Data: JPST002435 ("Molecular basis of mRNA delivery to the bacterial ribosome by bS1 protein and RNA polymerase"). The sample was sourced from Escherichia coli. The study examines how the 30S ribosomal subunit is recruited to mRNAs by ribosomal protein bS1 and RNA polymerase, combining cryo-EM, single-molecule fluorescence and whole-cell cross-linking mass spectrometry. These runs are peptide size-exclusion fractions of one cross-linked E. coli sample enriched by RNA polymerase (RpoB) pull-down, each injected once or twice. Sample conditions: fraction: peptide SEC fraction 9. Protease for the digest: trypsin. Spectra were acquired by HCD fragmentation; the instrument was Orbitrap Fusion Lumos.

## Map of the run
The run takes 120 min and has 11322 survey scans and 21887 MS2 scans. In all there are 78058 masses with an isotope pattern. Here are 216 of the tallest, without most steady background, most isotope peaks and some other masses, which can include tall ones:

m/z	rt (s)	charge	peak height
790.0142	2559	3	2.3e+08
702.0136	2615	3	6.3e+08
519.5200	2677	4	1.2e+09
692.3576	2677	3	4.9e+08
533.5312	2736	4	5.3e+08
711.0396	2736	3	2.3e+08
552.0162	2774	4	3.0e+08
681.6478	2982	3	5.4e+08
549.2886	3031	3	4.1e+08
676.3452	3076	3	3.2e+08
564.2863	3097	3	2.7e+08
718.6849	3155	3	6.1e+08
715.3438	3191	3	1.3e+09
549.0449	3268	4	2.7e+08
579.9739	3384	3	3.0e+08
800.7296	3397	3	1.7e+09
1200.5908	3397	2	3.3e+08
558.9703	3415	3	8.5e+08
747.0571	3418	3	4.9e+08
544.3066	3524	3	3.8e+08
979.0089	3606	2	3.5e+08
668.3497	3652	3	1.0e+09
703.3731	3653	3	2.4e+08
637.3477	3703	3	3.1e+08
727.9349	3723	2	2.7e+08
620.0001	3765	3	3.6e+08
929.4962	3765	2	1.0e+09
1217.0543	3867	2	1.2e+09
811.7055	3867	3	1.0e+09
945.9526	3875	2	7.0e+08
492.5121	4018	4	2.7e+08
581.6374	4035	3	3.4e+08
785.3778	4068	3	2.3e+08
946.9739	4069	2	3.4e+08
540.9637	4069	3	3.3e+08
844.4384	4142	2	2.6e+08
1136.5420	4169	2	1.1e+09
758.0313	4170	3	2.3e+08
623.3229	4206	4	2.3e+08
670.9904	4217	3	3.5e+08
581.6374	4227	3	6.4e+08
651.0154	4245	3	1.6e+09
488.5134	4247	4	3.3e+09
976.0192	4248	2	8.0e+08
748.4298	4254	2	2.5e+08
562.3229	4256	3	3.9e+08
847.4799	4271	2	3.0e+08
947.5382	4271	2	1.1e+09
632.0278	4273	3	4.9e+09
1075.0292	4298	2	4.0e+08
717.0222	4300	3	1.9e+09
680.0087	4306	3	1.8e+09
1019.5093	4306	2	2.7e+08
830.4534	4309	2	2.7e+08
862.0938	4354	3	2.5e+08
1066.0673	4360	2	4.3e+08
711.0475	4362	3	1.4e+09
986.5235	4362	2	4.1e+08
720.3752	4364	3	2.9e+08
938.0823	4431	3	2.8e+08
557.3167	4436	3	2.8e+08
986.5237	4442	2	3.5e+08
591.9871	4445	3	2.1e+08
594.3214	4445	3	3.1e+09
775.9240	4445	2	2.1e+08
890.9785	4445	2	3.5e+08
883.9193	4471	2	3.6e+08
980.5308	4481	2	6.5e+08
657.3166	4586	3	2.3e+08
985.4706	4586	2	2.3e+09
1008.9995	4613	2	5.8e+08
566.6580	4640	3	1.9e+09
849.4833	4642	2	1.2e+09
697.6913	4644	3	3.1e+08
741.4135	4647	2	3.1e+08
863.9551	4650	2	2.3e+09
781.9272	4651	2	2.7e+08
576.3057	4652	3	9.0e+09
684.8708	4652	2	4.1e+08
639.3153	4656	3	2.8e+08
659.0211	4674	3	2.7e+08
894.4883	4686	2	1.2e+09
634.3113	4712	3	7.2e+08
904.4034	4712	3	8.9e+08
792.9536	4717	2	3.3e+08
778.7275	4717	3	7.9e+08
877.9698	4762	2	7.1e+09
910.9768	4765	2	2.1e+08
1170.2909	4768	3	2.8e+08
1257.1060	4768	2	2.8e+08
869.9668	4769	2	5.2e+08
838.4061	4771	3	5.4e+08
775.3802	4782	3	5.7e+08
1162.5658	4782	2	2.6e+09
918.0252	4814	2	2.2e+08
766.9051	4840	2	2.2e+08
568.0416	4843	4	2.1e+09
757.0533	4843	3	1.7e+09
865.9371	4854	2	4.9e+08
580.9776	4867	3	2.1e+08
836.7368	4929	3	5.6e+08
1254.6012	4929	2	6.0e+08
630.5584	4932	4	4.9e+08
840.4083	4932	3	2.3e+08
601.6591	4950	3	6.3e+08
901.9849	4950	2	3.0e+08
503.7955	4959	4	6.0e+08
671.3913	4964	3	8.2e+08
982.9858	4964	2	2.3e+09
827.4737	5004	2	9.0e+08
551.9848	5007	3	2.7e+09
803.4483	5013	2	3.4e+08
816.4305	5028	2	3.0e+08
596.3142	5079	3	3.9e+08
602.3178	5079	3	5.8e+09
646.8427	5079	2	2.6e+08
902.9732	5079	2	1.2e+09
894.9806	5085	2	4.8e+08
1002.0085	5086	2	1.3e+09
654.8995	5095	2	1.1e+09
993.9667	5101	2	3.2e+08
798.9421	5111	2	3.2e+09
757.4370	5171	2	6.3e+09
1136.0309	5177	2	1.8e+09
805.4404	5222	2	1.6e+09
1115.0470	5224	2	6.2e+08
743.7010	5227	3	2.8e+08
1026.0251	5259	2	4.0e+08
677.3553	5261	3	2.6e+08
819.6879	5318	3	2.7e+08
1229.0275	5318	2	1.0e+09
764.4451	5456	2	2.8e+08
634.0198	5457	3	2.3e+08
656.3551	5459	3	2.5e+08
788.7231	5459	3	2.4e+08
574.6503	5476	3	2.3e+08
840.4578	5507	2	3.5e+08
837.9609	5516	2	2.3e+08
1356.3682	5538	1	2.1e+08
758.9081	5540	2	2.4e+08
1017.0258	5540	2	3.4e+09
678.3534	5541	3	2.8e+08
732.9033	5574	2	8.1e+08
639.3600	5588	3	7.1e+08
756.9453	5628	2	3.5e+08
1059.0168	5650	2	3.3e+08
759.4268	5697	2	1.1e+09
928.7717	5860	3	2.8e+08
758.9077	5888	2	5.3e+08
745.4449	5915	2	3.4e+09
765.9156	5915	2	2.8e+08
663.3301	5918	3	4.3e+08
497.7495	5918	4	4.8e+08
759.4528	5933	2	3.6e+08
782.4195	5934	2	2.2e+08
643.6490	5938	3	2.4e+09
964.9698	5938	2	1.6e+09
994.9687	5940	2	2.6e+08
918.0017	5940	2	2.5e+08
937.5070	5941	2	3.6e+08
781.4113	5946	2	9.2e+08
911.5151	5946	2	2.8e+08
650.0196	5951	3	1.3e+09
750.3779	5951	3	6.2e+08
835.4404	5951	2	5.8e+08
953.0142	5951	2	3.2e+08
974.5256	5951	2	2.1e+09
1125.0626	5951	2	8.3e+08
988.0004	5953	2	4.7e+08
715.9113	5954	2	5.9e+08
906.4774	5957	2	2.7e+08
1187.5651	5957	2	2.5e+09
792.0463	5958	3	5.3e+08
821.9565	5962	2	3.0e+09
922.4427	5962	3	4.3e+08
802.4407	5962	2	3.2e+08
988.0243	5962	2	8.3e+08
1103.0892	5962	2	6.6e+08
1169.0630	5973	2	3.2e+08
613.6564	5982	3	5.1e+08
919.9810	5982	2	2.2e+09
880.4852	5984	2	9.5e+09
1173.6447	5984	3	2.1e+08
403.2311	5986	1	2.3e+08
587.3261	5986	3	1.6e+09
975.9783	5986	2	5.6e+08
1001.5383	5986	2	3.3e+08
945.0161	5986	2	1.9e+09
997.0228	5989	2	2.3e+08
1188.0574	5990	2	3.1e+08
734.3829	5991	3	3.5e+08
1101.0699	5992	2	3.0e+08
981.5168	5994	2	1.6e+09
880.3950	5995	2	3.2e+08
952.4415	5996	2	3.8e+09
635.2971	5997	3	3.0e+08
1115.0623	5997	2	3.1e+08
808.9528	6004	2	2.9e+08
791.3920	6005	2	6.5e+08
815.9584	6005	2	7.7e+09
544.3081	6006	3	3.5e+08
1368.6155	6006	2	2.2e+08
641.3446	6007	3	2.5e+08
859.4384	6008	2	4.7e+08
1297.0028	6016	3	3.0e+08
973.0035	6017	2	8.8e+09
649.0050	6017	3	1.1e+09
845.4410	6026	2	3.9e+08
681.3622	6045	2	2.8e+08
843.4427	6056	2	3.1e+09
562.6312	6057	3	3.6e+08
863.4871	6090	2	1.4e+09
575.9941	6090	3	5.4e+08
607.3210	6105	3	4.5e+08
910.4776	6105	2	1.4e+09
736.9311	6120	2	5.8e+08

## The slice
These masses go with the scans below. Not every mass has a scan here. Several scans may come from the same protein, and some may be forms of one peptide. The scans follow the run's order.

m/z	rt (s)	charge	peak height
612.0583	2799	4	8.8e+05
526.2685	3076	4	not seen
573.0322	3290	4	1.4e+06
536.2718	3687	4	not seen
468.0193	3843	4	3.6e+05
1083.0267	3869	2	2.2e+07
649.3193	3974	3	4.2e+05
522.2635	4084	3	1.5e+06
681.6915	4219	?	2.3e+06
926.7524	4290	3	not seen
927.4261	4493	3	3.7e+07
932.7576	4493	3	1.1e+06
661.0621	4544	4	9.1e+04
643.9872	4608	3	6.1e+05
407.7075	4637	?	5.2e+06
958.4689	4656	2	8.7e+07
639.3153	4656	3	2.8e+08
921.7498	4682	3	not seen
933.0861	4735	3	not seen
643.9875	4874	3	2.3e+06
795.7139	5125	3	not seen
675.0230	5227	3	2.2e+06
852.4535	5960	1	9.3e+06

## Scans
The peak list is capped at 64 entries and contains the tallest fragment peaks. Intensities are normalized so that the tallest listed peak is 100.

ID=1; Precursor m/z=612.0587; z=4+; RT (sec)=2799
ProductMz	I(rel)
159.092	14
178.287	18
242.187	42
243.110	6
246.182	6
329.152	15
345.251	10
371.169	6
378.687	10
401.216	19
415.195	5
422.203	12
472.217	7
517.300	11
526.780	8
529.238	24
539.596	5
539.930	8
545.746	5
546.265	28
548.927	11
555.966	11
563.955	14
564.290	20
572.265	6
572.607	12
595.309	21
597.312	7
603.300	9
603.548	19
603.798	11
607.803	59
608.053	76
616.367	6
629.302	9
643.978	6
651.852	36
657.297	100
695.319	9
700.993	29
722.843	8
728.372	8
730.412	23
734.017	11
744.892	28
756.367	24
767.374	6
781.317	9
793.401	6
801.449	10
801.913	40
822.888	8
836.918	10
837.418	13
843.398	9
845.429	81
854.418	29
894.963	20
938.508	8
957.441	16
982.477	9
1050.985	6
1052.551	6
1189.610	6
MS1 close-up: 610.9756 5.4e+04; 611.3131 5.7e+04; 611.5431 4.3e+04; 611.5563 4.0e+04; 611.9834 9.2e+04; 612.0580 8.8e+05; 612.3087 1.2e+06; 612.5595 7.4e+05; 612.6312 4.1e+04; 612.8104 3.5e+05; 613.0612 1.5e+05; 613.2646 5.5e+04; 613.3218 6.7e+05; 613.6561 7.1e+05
Fragment assignments: 246.182 is y2, 345.251 is y3, 517.300 is y5, 616.367 is y6, 730.412 is y7, 801.449 is y8, 938.508 is y9, 1052.551 is y10, 526.780 is y10++, 1189.610 is y11, 595.309 is y11++, 651.852 is y12++, 744.892 is y13++, 801.913 is y14++, 845.429 is y15++, 563.955 is y15+++, 894.963 is y16++, 415.195 is b3, 472.217 is b4, 529.238 is b5, 657.297 is b6, 329.152 is b6++, 756.367 is b7, 378.687 is b7++, 843.398 is b8, 422.203 is b8++, 957.441 is b9, 572.265 is b10++, 822.888 is b14++, 548.927 is b14+++, 572.607 is b15+++, 1050.985 is b19++, 700.993 is b19+++, 734.017 is b20+++, 793.401 is y14-NH3++, 836.918 is y15-NH3++, 629.302 is a6, 728.372 is a7, 607.803 is prec-NH3++++, 243.110 is internal GGQ, 159.092 is W immonium, 564.290 is y15+++ isotope, 608.053 is prec-NH3++++ isotope, 837.418 is y15-NH3++ isotope
Top hit: REEGGQVSNWLHNHANVGDVVK (confidence 99%)
Source protein: Flavohemoprotein (hmp, Q7ABK6)

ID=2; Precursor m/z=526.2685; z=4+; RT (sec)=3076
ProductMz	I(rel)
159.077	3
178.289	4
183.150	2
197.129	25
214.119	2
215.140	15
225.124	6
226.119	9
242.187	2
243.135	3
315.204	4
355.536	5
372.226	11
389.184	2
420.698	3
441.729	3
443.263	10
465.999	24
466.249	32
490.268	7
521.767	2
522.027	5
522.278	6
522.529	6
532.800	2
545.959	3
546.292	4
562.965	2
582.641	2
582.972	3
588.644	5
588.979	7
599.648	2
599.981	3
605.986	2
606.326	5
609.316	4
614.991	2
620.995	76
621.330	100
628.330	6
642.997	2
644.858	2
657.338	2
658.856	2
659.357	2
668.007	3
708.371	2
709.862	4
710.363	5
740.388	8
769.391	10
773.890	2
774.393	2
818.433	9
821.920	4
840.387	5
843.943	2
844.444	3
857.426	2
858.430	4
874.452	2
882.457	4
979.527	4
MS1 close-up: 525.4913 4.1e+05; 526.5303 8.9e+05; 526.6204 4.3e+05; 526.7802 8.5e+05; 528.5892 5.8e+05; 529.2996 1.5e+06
Fragment assignments: none made
Top hit: none found
Some peaks fit a peptide that may have been co-isolated: ELPQYIKDHPIYYAGPAK/4 at m/z 526.53, with 243.135 is b2, 315.204 is y3, 372.226 is y4, 443.263 is y5, 606.326 is y6, 769.391 is y7, 979.527 is y9

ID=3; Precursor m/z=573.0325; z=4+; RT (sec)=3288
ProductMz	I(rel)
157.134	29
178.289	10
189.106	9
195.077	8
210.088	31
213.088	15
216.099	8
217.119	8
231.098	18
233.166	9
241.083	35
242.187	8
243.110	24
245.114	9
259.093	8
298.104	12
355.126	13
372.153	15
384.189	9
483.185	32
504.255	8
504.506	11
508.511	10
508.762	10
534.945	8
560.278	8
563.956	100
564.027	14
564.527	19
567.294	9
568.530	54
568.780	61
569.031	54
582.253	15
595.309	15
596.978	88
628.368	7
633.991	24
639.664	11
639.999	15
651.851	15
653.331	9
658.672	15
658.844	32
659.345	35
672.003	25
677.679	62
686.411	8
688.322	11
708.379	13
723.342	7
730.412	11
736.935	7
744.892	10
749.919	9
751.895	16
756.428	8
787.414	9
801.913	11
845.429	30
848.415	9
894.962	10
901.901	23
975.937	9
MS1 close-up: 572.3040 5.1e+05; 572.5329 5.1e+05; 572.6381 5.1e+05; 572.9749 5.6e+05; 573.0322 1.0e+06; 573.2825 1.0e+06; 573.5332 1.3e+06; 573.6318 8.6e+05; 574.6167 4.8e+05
Relative to scan 1, this peptide measures about 156.10 Da lighter. The peaks in common include scan 1's y7, y11++, y12++, y13++, y14++, y15++, y15+++ and y16++. Shifted by that mass: scan 1's b3 to 259.093 (b2 here).
Fragment assignments: 730.412 is y7, 595.309 is y11++, 651.851 is y12++, 744.892 is y13++, 801.913 is y14++, 534.945 is y14+++, 845.429 is y15++, 563.956 is y15+++, 894.962 is y16++, 596.978 is y16+++, 639.664 is y17+++, 658.672 is y18+++, 677.679 is y19+++, 508.511 is y19++++, 259.093 is b2, 241.083 is b2-H2O, 298.104 is b3-H2O, 355.126 is b4-H2O, 483.185 is b5-H2O, 582.253 is b6-H2O, 231.098 is a2, 568.530 is prec-H2O++++, 568.780 is prec-NH3++++, 243.110 is internal GGQ, 372.153 is internal EGGQ, 508.762 is y19++++ isotope, 569.031 is prec-NH3++++ isotope, 639.999 is y17+++ isotope
Top hit: EEGGQVSNWLHNHANVGDVVK (confidence 99%)
Source protein: Flavohemoprotein (hmp, Q7ABK6)

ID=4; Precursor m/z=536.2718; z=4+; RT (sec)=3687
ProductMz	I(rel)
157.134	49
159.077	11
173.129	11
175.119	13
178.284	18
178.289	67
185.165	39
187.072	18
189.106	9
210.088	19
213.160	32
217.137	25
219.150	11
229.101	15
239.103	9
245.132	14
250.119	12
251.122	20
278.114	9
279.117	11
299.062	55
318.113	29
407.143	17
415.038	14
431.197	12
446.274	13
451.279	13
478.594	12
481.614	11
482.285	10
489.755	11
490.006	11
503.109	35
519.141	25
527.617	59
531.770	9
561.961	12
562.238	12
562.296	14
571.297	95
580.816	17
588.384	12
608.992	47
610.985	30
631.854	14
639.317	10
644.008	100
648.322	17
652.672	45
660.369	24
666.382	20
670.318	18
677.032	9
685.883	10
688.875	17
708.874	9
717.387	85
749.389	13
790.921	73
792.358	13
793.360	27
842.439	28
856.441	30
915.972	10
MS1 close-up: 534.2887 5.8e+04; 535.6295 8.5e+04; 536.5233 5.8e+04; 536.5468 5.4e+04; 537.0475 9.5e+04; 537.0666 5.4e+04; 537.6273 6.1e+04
Fragment assignments: 175.119 is y1, 482.285 is y4, 631.854 is y11++, 688.875 is y12++, 717.387 is y13++, 478.594 is y13+++, 790.921 is y14++, 527.617 is y14+++, 856.441 is y15++, 571.297 is y15+++, 608.992 is y16+++, 652.672 is y17+++, 489.755 is y17++++, 187.072 is b2, 318.113 is b3, 431.197 is b4, 562.238 is b5, 708.874 is y13-NH3++, 159.077 is a2, 531.770 is prec-H2O++++, 490.006 is y17++++ isotope
Top hit: ADMLMFGNGERPLVEVAHR (confidence 99%)
Source protein: UPF0313 protein YgiQ (ygiQ, Q8XBS7)

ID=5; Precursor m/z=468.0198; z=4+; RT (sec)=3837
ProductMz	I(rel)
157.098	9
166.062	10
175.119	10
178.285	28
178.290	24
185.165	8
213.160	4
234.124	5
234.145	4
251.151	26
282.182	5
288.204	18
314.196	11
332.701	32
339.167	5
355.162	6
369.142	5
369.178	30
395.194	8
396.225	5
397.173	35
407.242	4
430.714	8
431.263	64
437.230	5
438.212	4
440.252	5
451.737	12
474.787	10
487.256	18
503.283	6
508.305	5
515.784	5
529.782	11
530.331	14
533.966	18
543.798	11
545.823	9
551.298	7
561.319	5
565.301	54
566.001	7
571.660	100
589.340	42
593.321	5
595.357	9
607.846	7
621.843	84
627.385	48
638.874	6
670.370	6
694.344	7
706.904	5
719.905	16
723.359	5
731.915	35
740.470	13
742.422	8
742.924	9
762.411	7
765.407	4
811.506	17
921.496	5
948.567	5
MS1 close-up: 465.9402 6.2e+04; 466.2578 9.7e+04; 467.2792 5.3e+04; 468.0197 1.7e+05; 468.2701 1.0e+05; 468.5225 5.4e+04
Fragment assignments: 175.119 is y1, 288.204 is y2, 431.263 is y3, 530.331 is y4, 627.385 is y5, 314.196 is y5++, 740.470 is y6, 811.506 is y7, 948.567 is y8, 474.787 is y8++, 545.823 is y10++, 589.340 is y11++, 638.874 is y12++, 731.915 is y13++, 533.966 is y14+++, 571.660 is y15+++, 157.098 is b2, 407.242 is b4, 593.321 is b5, 921.496 is b9, 529.782 is b10++, 565.301 is b11++, 621.843 is b12++, 670.370 is b13++, 719.905 is b14++, 185.165 is internal VI-CO, 213.160 is internal VI, 251.151 is internal IH, 282.182 is internal ALP, 437.230 is internal IHW
Top hit: GVIHWVSAAHALPVE(me)IR (confidence 90%)
Source protein: Glutamine--tRNA ligase (glnS, P00962)

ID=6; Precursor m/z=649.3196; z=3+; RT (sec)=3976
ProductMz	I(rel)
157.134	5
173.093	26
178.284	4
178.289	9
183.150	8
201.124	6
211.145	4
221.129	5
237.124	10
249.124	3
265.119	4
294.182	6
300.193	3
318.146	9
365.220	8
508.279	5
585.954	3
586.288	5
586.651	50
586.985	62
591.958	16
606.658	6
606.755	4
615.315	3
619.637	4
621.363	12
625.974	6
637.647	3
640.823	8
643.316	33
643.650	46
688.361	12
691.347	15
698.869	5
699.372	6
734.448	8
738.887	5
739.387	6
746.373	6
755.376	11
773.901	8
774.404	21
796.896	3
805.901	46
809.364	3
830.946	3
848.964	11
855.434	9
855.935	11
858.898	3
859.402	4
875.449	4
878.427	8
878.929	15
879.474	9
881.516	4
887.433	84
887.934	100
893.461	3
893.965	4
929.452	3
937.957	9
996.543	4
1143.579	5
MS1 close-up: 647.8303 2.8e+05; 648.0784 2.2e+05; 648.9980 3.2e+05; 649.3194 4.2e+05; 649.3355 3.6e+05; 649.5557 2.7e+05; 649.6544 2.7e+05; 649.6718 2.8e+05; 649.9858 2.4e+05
Fragment assignments: 294.182 is y2, 365.220 is y3, 508.279 is y4, 621.363 is y5, 734.448 is y6, 881.516 is y7, 996.543 is y8, 1143.579 is y9, 640.823 is y10++, 691.347 is y11++, 755.376 is y12++, 805.901 is y13++, 887.433 is y14++, 591.958 is y14+++, 937.957 is y15++, 173.093 is b2, 606.755 is b10++, 746.373 is y12-H2O++, 773.901 is y13-CH4SO++, 796.896 is y13-H2O++, 855.434 is y14-CH4SO++, 878.427 is y14-H2O++, 929.452 is y15-NH3++, 318.146 is b3-H2O, 643.316 is prec-H2O+++, 643.650 is prec-NH3+++, 237.124 is internal TY-CO, 265.119 is internal TY, 855.935 is y14-CH4SO++ isotope, 878.929 is y14-H2O++ isotope, 887.934 is y14++ isotope
Top hit: ATYTQTHM(ox)DFIIE(me)AFK (confidence 90%)
Source protein: Tryptophanase (tnaA, Q8XB34)

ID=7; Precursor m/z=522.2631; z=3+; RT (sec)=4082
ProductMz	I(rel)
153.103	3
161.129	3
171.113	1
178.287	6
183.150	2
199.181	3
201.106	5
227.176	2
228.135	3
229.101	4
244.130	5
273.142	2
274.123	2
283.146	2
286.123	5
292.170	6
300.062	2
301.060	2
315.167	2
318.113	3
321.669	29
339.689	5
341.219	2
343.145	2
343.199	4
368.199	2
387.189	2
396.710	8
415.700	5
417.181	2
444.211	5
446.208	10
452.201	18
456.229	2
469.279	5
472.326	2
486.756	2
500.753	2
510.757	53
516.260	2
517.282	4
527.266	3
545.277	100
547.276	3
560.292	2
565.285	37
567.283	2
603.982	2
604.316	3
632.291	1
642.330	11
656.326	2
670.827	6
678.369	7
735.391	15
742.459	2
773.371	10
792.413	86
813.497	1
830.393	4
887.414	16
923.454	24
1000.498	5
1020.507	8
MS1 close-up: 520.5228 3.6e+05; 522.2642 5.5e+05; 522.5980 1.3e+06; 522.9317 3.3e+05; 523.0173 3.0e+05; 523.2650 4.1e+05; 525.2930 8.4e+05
Fragment assignments: 452.201 is y3, 565.285 is y4, 283.146 is y4++, 678.369 is y5, 339.689 is y5++, 735.391 is y6, 368.199 is y6++, 792.413 is y7, 396.710 is y7++, 923.454 is y8, 1020.507 is y9, 510.757 is y9++, 560.292 is y10++, 244.130 is b2, 315.167 is b3, 446.208 is b4, 545.277 is b5, 273.142 is b5++, 642.330 is b6, 321.669 is b6++, 773.371 is b7, 387.189 is b7++, 830.393 is b8, 415.700 is b8++, 887.414 is b9, 444.211 is b9++, 1000.498 is b10, 500.753 is b10++, 547.276 is y4-H2O, 527.266 is b5-H2O, 517.282 is a5, 516.260 is prec-H2O+++, 171.113 is internal GL, 199.181 is internal LL-CO, 201.106 is internal PM-CO, 227.176 is internal LL, 228.135 is internal GGL, 229.101 is internal PM, 286.123 is internal PMG, 318.113 is internal DAM, 341.219 is internal GGLL, 343.145 is internal PMGG, 417.181 is internal DAMV, 456.229 is internal PMGGL
Top hit: KDAMVPMGGLLC(pam)MK (confidence 70%)
Source protein: Tryptophanase (tnaA, Q8XB34), if the peptide is right

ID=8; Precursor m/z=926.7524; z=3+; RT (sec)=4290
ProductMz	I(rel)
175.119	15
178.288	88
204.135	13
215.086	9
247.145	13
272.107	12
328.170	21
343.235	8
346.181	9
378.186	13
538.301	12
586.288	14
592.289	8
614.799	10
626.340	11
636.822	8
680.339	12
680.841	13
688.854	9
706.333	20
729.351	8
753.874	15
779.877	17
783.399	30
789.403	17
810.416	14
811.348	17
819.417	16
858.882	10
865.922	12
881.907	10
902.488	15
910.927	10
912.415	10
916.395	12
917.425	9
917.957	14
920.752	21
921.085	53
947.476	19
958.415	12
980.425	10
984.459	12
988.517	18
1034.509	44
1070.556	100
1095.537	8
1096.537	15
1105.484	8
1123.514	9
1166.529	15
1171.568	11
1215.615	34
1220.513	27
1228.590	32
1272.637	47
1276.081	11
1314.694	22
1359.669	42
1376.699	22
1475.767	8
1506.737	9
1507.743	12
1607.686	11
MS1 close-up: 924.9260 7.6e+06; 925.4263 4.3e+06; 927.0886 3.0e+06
Fragment assignments: 175.119 is y1, 592.289 is y5, 706.333 is y6, 819.417 is y7, 947.476 is y8, 1034.509 is y9, 1171.568 is y10, 586.288 is y10++, 1228.590 is y11, 614.799 is y11++, 729.351 is y13++, 779.877 is y14++, 910.927 is y16++, 984.459 is y17++, 811.348 is b7, 958.415 is b8, 1105.484 is b9, 1220.513 is b10, 1607.686 is b14, 916.395 is b16++, 980.425 is b17++, 920.752 is prec-H2O+++, 921.085 is prec-NH3+++
Top hit: M(ox)VAFS(-h2o)NYFFDTTQGHSQINGC(cam)TVR (confidence 45%)
Source protein: Tryptophanase (tnaA, Q8XB34), if the peptide is right

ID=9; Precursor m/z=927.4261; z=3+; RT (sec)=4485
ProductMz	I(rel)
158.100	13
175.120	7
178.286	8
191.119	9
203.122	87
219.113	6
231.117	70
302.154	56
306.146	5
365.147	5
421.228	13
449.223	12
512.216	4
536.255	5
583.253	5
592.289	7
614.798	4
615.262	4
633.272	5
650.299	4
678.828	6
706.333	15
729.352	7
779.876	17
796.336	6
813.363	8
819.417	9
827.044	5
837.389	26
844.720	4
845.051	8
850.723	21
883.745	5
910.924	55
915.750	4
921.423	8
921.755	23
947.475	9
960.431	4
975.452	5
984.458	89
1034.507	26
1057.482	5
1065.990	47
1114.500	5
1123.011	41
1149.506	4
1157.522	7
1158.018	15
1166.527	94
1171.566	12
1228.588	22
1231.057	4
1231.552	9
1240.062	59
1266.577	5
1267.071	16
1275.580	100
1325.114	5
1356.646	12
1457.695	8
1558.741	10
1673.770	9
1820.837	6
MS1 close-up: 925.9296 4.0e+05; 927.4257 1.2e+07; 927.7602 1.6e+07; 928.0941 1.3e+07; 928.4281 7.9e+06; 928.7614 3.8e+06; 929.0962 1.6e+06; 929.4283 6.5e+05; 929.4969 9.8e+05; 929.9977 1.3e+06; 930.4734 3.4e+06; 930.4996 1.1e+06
Fragment assignments: 175.120 is y1, 592.289 is y5, 706.333 is y6, 819.417 is y7, 947.475 is y8, 1034.507 is y9, 1171.566 is y10, 1228.588 is y11, 614.798 is y11++, 1356.646 is y12, 678.828 is y12++, 1457.695 is y13, 729.352 is y13++, 1558.741 is y14, 779.876 is y14++, 1673.770 is y15, 837.389 is y15++, 1820.837 is y16, 910.924 is y16++, 984.458 is y17++, 1065.990 is y18++, 1123.011 is y19++, 1166.527 is y20++, 1240.062 is y21++, 827.044 is y21+++, 1275.580 is y22++, 850.723 is y22+++, 1325.114 is y23++, 883.745 is y23+++, 231.117 is b2, 302.154 is b3, 449.223 is b4, 536.255 is b5, 650.299 is b6, 813.363 is b7, 960.431 is b8, 975.452 is y17-H2O++, 1057.482 is y18-NH3++, 1157.522 is y20-H2O++, 1158.018 is y20-NH3++, 1231.057 is y21-H2O++, 1231.552 is y21-NH3++, 1266.577 is y22-H2O++, 1267.071 is y22-NH3++, 633.272 is b6-NH3, 796.336 is b7-NH3, 1114.500 is b20-H2O++, 203.122 is a2, 421.228 is a4, 921.423 is prec-H2O+++, 921.755 is prec-NH3+++, 191.119 is internal AF-CO, 219.113 is internal AF, 306.146 is internal AFS, 365.147 is internal SNY, 512.216 is internal FSNY
Top hit: MVAFSNYFFDTTQGHSQINGC(cam)TVR (confidence 99%)
Source protein: Tryptophanase (tnaA, Q8XB34)

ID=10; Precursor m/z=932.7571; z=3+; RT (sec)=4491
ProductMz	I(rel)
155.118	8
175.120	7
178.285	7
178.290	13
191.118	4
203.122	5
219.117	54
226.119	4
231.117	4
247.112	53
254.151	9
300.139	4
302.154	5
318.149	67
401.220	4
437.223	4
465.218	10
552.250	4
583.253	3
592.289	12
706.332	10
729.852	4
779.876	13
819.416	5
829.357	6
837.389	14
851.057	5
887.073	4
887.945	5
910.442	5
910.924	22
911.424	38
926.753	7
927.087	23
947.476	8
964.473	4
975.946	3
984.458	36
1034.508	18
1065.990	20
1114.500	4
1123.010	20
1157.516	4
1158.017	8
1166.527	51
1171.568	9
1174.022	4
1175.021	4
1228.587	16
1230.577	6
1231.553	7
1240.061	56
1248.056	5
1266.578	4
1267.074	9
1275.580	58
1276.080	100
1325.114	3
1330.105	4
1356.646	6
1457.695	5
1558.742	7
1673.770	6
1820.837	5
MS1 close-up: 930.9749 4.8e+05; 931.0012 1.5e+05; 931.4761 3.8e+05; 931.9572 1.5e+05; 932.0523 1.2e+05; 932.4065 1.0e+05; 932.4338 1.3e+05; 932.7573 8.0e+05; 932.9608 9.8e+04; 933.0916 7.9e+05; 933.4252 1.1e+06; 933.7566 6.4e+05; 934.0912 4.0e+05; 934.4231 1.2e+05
Relative to scan 9, this peptide measures about 15.99 Da heavier. Recurring here: that scan's y16++, y17++, y18++, y19++, y20++, y21++, y22++ and y23++. Shifted by that mass: scan 9's b2 to 247.112, b3 to 318.149, b4 to 465.218, b5 to 552.250, b7 to 829.357.
Fragment assignments: 175.120 is y1, 592.289 is y5, 706.332 is y6, 819.416 is y7, 947.476 is y8, 1034.508 is y9, 1171.568 is y10, 1228.587 is y11, 1356.646 is y12, 1457.695 is y13, 1558.742 is y14, 779.876 is y14++, 1673.770 is y15, 837.389 is y15++, 1820.837 is y16, 910.924 is y16++, 984.458 is y17++, 1065.990 is y18++, 1123.010 is y19++, 1166.527 is y20++, 1240.061 is y21++, 1275.580 is y22++, 1325.114 is y23++, 247.112 is b2, 318.149 is b3, 465.218 is b4, 552.250 is b5, 829.357 is b7, 975.946 is y17-NH3++, 1114.500 is y19-NH3++, 1157.516 is y20-H2O++, 1158.017 is y20-NH3++, 1231.553 is y21-NH3++, 1266.578 is y22-H2O++, 1267.074 is y22-NH3++, 254.151 is b3-CH4SO, 300.139 is b3-H2O, 401.220 is b4-CH4SO, 219.117 is a2, 437.223 is a4, 911.424 is prec-CH4SO+++, 926.753 is prec-H2O+++, 927.087 is prec-NH3+++, 1276.080 is y22++ isotope
Top hit: M(ox)VAFSNYFFDTTQGHSQINGC(cam)TVR (confidence 99%)
Source protein: Tryptophanase (tnaA, Q8XB34)

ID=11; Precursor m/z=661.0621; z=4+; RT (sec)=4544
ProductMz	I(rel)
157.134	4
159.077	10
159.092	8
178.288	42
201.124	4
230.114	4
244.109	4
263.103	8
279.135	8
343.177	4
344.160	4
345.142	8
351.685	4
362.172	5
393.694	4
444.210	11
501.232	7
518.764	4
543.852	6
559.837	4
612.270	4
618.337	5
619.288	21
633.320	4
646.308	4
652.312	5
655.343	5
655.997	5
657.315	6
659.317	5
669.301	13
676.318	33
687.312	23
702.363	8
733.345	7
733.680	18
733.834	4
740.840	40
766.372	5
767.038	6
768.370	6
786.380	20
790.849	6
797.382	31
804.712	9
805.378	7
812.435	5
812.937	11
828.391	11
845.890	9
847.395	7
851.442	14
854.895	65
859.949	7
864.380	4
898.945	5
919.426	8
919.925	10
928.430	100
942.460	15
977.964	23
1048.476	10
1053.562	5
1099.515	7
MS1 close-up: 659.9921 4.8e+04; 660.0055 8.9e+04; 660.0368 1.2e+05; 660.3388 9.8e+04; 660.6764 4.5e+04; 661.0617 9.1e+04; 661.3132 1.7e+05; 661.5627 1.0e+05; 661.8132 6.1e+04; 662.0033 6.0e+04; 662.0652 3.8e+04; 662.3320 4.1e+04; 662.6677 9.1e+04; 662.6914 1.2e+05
Fragment assignments: 518.764 is y8++, 740.840 is y12++, 797.382 is y13++, 854.895 is y14++, 928.430 is y15++, 619.288 is y15+++, 977.964 is y16++, 652.312 is y16+++, 1099.515 is y18++, 733.345 is y18+++, 766.372 is y19+++, 804.712 is y20+++, 828.391 is y21+++, 847.395 is y22+++, 159.077 is b2, 230.114 is b3, 345.142 is b4, 444.210 is b5, 501.232 is b6, 687.312 is b7, 786.380 is b8, 1048.476 is b10, 845.890 is y14-H2O++, 919.426 is y15-H2O++, 919.925 is y15-NH3++, 669.301 is b7-H2O, 768.370 is b8-H2O, 659.317 is a7, 244.109 is internal GW, 263.103 is internal FD, 343.177 is internal VGW, 362.172 is internal VFD, 159.092 is W immonium
Top hit: TGADVGWVFDLEGEEGFRDREEK (confidence 98%)
Source protein: Shikimate kinase 1 (aroK, P0A6D9)

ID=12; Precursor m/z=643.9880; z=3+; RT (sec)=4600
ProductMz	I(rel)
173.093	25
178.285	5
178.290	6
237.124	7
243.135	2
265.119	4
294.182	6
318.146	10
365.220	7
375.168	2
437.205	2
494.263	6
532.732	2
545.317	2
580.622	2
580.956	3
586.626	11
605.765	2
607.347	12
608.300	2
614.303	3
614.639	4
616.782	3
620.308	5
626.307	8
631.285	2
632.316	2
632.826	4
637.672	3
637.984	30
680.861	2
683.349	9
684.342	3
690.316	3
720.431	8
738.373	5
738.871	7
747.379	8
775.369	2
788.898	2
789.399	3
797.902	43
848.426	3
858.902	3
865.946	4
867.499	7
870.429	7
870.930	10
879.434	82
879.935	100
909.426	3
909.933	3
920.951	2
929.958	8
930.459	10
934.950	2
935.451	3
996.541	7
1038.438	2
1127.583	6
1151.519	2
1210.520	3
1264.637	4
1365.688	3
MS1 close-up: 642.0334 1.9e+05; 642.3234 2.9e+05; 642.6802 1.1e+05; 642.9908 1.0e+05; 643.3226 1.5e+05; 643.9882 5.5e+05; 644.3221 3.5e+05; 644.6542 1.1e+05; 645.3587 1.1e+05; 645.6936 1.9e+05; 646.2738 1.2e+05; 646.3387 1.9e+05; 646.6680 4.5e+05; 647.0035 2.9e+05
Fragment assignments: none made
Top hit: not identified

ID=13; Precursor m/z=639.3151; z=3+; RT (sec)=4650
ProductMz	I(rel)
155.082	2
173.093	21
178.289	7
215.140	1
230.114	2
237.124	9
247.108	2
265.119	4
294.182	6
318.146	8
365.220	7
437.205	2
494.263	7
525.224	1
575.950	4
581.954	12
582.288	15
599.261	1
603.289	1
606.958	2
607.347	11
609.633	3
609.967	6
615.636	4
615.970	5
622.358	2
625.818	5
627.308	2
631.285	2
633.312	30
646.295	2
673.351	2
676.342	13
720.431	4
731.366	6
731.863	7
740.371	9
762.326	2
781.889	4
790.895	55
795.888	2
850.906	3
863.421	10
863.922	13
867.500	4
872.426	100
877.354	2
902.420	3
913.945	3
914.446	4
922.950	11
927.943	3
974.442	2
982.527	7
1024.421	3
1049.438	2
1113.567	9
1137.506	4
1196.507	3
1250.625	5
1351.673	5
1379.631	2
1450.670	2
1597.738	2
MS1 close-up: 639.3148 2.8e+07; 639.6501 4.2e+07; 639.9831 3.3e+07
Compared with scan 6, the neutral mass is about 30.01 Da lighter. The peaks in common include scan 6's b2, y2 and y3. Moved by the same mass, divided by the ion's charge: that scan's y9 to 1113.567, y10++ to 625.818, y11++ to 676.342, y12++ to 740.371, y13++ to 790.895.
Fragment assignments: 294.182 is y2, 365.220 is y3, 494.263 is y4, 607.347 is y5, 720.431 is y6, 867.500 is y7, 982.527 is y8, 1113.567 is y9, 1250.625 is y10, 625.818 is y10++, 1351.673 is y11, 676.342 is y11++, 740.371 is y12++, 790.895 is y13++, 872.426 is y14++, 581.954 is y14+++, 922.950 is y15++, 615.636 is y15+++, 173.093 is b2, 437.205 is b4, 1049.438 is b9, 525.224 is b9++, 1196.507 is b10, 731.366 is y12-H2O++, 731.863 is y12-NH3++, 781.889 is y13-H2O++, 863.421 is y14-H2O++, 913.945 is y15-H2O++, 914.446 is y15-NH3++, 155.082 is b2-H2O, 318.146 is b3-H2O, 646.295 is b11-H2O++, 633.312 is prec-H2O+++, 230.114 is internal TQ, 237.124 is internal TY-CO, 247.108 is internal TY-H2O, 265.119 is internal TY, 582.288 is y14+++ isotope, 615.970 is y15+++ isotope, 863.922 is y14-H2O++ isotope
Top hit: ATYTQTHMDFIIEAFK (confidence 99%)
Source protein: Tryptophanase (tnaA, Q8XB34)

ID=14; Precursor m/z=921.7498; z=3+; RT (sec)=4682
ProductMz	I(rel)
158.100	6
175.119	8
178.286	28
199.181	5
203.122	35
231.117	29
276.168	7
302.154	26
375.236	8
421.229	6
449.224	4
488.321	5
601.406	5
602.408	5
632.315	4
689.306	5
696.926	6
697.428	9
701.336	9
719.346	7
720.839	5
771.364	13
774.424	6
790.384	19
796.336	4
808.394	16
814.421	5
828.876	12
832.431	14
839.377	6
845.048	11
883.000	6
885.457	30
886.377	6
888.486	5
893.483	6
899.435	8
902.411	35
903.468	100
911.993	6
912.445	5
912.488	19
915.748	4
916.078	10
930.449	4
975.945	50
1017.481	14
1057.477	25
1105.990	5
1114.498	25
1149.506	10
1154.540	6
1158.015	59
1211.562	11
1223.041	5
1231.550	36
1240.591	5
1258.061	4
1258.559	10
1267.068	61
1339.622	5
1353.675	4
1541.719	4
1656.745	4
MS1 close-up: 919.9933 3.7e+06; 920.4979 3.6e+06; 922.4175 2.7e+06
Relative to scan 9, the neutral mass is about 17.03 Da lighter. Recurring here: that scan's b2, b3, b4 and y1. Shifted by that mass: that scan's y6 to 689.306, y8 to 930.449, y9 to 1017.481, y10 to 1154.540, y11 to 1211.562.
Fragment assignments: 175.119 is y1, 375.236 is y3, 689.306 is y6, 930.449 is y8, 1017.481 is y9, 1154.540 is y10, 1211.562 is y11, 1339.622 is y12, 720.839 is y13++, 1541.719 is y14, 771.364 is y14++, 1656.745 is y15, 828.876 is y15++, 902.411 is y16++, 975.945 is y17++, 1057.477 is y18++, 1114.498 is y19++, 1158.015 is y20++, 1231.550 is y21++, 1267.068 is y22++, 845.048 is y22+++, 231.117 is b2, 302.154 is b3, 449.224 is b4, 912.445 is y8-H2O, 1149.506 is y20-NH3++, 1223.041 is y21-NH3++, 1258.061 is y22-H2O++, 1258.559 is y22-NH3++, 796.336 is b7-NH3, 1105.990 is b20-H2O++, 203.122 is a2, 421.229 is a4, 915.748 is prec-H2O+++, 916.078 is prec-NH3+++
Top hit: MVAFSNYFFDTTQGHSQIN(-nh3)GC(cam)TVR (confidence 65%); alternatively MVAFSNYFFDTTQGHSQ(-nh3)INGC(cam)TVR (confidence 5%)
The peaks do not settle the modification site.
Source protein: Tryptophanase (tnaA, Q8XB34), if the peptide is right

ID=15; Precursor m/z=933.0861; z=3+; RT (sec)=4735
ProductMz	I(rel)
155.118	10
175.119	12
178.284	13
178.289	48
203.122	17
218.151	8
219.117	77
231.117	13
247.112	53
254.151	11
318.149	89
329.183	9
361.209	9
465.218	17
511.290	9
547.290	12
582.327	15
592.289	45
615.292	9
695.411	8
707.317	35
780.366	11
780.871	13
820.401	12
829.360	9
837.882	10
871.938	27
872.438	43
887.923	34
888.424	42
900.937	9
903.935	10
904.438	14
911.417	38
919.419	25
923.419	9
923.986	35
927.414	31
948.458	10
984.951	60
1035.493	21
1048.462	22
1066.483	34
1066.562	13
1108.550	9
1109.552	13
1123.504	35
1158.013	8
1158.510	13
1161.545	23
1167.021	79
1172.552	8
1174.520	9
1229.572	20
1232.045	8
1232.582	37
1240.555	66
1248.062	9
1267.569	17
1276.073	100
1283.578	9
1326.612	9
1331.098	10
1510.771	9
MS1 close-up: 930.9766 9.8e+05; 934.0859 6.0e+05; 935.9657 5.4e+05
Against scan 10, this peptide measures about 0.99 Da heavier. Shared peaks include scan 10's b2, b3, b4, b7, y1 and y5. Moved by the same mass: that scan's y6 to 707.317, y7 to 820.401, y8 to 948.458, y9 to 1035.493, y10 to 1172.552.
Fragment assignments: 175.119 is y1, 592.289 is y5, 707.317 is y6, 820.401 is y7, 948.458 is y8, 1035.493 is y9, 1172.552 is y10, 1229.572 is y11, 615.292 is y11++, 780.366 is y14++, 837.882 is y15++, 911.417 is y16++, 984.951 is y17++, 1066.483 is y18++, 1167.021 is y20++, 1240.555 is y21++, 1276.073 is y22++, 247.112 is b2, 318.149 is b3, 465.218 is b4, 829.360 is b7, 1123.504 is b9, 1158.013 is y20-H2O++, 1158.510 is y20-NH3++, 1232.045 is y21-NH3++, 1267.569 is y22-NH3++, 254.151 is b3-CH4SO, 1174.520 is b10-CH4SO, 219.117 is a2, 927.414 is prec-NH3+++, 329.183 is internal SQI, 780.871 is y14++ isotope
Top hit: M(ox)VAFSNYFFDTTQGHSQIN(deam)GC(cam)TVR (confidence 99%)
Source protein: Tryptophanase (tnaA, Q8XB34)

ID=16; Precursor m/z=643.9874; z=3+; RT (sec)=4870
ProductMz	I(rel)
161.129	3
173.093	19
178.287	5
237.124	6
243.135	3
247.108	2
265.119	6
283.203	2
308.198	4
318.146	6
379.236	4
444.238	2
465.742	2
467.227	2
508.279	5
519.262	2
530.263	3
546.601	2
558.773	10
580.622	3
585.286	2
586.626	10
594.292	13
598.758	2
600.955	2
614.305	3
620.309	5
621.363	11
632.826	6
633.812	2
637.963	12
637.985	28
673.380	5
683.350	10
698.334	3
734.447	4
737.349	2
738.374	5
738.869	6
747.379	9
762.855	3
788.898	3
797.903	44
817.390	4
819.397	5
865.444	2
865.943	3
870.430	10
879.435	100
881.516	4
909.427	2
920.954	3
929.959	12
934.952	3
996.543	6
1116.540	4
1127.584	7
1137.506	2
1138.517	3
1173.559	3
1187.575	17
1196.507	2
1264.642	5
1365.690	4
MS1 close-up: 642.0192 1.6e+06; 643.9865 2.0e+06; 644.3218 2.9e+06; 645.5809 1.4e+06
Fragment assignments: none made
Top hit: unknown

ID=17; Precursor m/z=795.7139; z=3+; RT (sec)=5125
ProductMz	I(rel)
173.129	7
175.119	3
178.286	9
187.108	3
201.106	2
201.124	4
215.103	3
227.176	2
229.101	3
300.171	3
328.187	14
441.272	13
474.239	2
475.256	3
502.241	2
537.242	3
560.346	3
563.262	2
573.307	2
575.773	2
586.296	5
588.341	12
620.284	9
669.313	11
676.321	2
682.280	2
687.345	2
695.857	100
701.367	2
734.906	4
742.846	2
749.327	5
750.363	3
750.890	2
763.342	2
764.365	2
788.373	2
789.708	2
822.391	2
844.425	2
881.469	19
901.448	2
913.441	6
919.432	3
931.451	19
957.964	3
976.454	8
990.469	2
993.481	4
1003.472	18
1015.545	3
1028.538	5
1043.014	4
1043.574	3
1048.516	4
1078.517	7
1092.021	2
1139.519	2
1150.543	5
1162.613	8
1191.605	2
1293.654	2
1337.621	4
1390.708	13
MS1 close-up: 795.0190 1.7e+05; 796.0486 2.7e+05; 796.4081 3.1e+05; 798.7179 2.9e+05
Fragment assignments: 175.119 is y1, 563.262 is y5, 620.284 is y6, 749.327 is y7, 919.432 is y9, 976.454 is y10, 1139.519 is y11, 1337.621 is y13, 669.313 is y13++, 742.846 is y14++, 474.239 is b4, 573.307 is b5, 701.367 is b6, 844.425 is b7, 901.448 is b8, 1048.516 is b9, 789.708 is prec-H2O+++
Top hit: TLC(cam)VVQE(me)GFPTYGGLEGGAMER (confidence 90%)
Source protein: Tryptophanase (tnaA, Q8XB34)

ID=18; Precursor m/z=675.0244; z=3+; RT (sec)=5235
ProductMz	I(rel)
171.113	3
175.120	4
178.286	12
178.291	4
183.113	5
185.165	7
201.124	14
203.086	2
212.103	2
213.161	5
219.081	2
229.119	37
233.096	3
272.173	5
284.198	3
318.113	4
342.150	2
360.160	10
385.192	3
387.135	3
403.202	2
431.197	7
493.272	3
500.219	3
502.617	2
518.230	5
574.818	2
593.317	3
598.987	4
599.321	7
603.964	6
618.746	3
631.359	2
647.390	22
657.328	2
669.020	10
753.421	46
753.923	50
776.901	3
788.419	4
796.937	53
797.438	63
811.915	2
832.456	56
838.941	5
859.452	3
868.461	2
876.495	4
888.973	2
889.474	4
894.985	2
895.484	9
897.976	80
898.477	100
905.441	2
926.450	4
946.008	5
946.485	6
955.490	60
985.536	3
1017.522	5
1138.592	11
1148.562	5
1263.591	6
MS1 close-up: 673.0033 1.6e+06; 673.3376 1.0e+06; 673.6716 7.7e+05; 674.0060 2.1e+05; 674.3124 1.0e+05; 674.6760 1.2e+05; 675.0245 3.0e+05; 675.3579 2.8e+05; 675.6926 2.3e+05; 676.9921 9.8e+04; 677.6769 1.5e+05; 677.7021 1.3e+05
Fragment assignments: 175.120 is y1, 647.390 is y5, 574.818 is y9++, 631.359 is y10++, 753.421 is y12++, 796.937 is y13++, 832.456 is y14++, 897.976 is y15++, 598.987 is y15+++, 955.490 is y16++, 229.119 is b2, 360.160 is b3, 431.197 is b4, 518.230 is b5, 788.419 is y13-NH3++, 888.973 is y15-H2O++, 946.485 is y16-H2O++, 342.150 is b3-H2O, 500.219 is b5-H2O, 201.124 is a2, 403.202 is a4, 669.020 is prec-H2O+++, 185.165 is internal IV-CO, 203.086 is internal MA, 213.161 is internal IV, 318.113 is internal DMA, 599.321 is y15+++ isotope, 753.923 is y12++ isotope, 797.438 is y13++ isotope, 889.474 is y15-H2O++ isotope, 898.477 is y15++ isotope
Top hit: IDMASPFIVMRDPVLYR (confidence 99%)
Source protein: Glutamine--tRNA ligase (glnS, P00962)

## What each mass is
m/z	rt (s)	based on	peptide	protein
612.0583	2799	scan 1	REEGGQVSNWLHNHANVGDVVK	hmp
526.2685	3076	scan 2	not assigned	-
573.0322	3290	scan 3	EEGGQVSNWLHNHANVGDVVK	hmp
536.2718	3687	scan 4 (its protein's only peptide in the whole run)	ADMLMFGNGERPLVEVAHR	ygiQ (rests on one peptide)
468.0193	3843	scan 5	GVIHWVSAAHALPVE(me)IR	glnS
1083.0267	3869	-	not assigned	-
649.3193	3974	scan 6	ATYTQTHM(ox)DFIIE(me)AFK	tnaA
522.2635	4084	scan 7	KDAMVPMGGLLC(pam)MK (uncertain)	tnaA, if the peptide is right
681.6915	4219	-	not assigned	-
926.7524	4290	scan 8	M(ox)VAFS(-h2o)NYFFDTTQGHSQINGC(cam)TVR (only a guess)	tnaA, if the peptide is right
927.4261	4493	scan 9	MVAFSNYFFDTTQGHSQINGC(cam)TVR	tnaA
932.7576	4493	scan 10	M(ox)VAFSNYFFDTTQGHSQINGC(cam)TVR	tnaA
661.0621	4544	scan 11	TGADVGWVFDLEGEEGFRDREEK	aroK
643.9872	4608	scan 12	not assigned	-
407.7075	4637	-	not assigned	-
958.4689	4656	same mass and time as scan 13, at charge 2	ATYTQTHMDFIIEAFK	tnaA
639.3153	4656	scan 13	ATYTQTHMDFIIEAFK	tnaA
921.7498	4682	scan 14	MVAFSNYFFDTTQGHSQIN(-nh3)GC(cam)TVR (uncertain)	tnaA, if the peptide is right
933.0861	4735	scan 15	M(ox)VAFSNYFFDTTQGHSQIN(deam)GC(cam)TVR	tnaA
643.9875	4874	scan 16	not assigned	-
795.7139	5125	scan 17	TLC(cam)VVQE(me)GFPTYGGLEGGAMER	tnaA
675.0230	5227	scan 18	IDMASPFIVMRDPVLYR	glnS
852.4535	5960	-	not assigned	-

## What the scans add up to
- Scans 1 and 3: 2 peptides of Flavohemoprotein (hmp, Q7ABK6). These scans cover residues 223-244 of its 396 residues.
- Scans 5 and 18: 2 peptides of Glutamine--tRNA ligase (glnS, P00962). These scans cover residues 177-193 and 455-471 of its 554 residues.
- Scans 6, 9, 10, 13, 15 and 17: 3 peptides of Tryptophanase (tnaA, Q8XB34). These scans cover residues 128-151, 296-317 and 425-440 of its 471 residues. Scans 7, 8 and 14 may belong here too.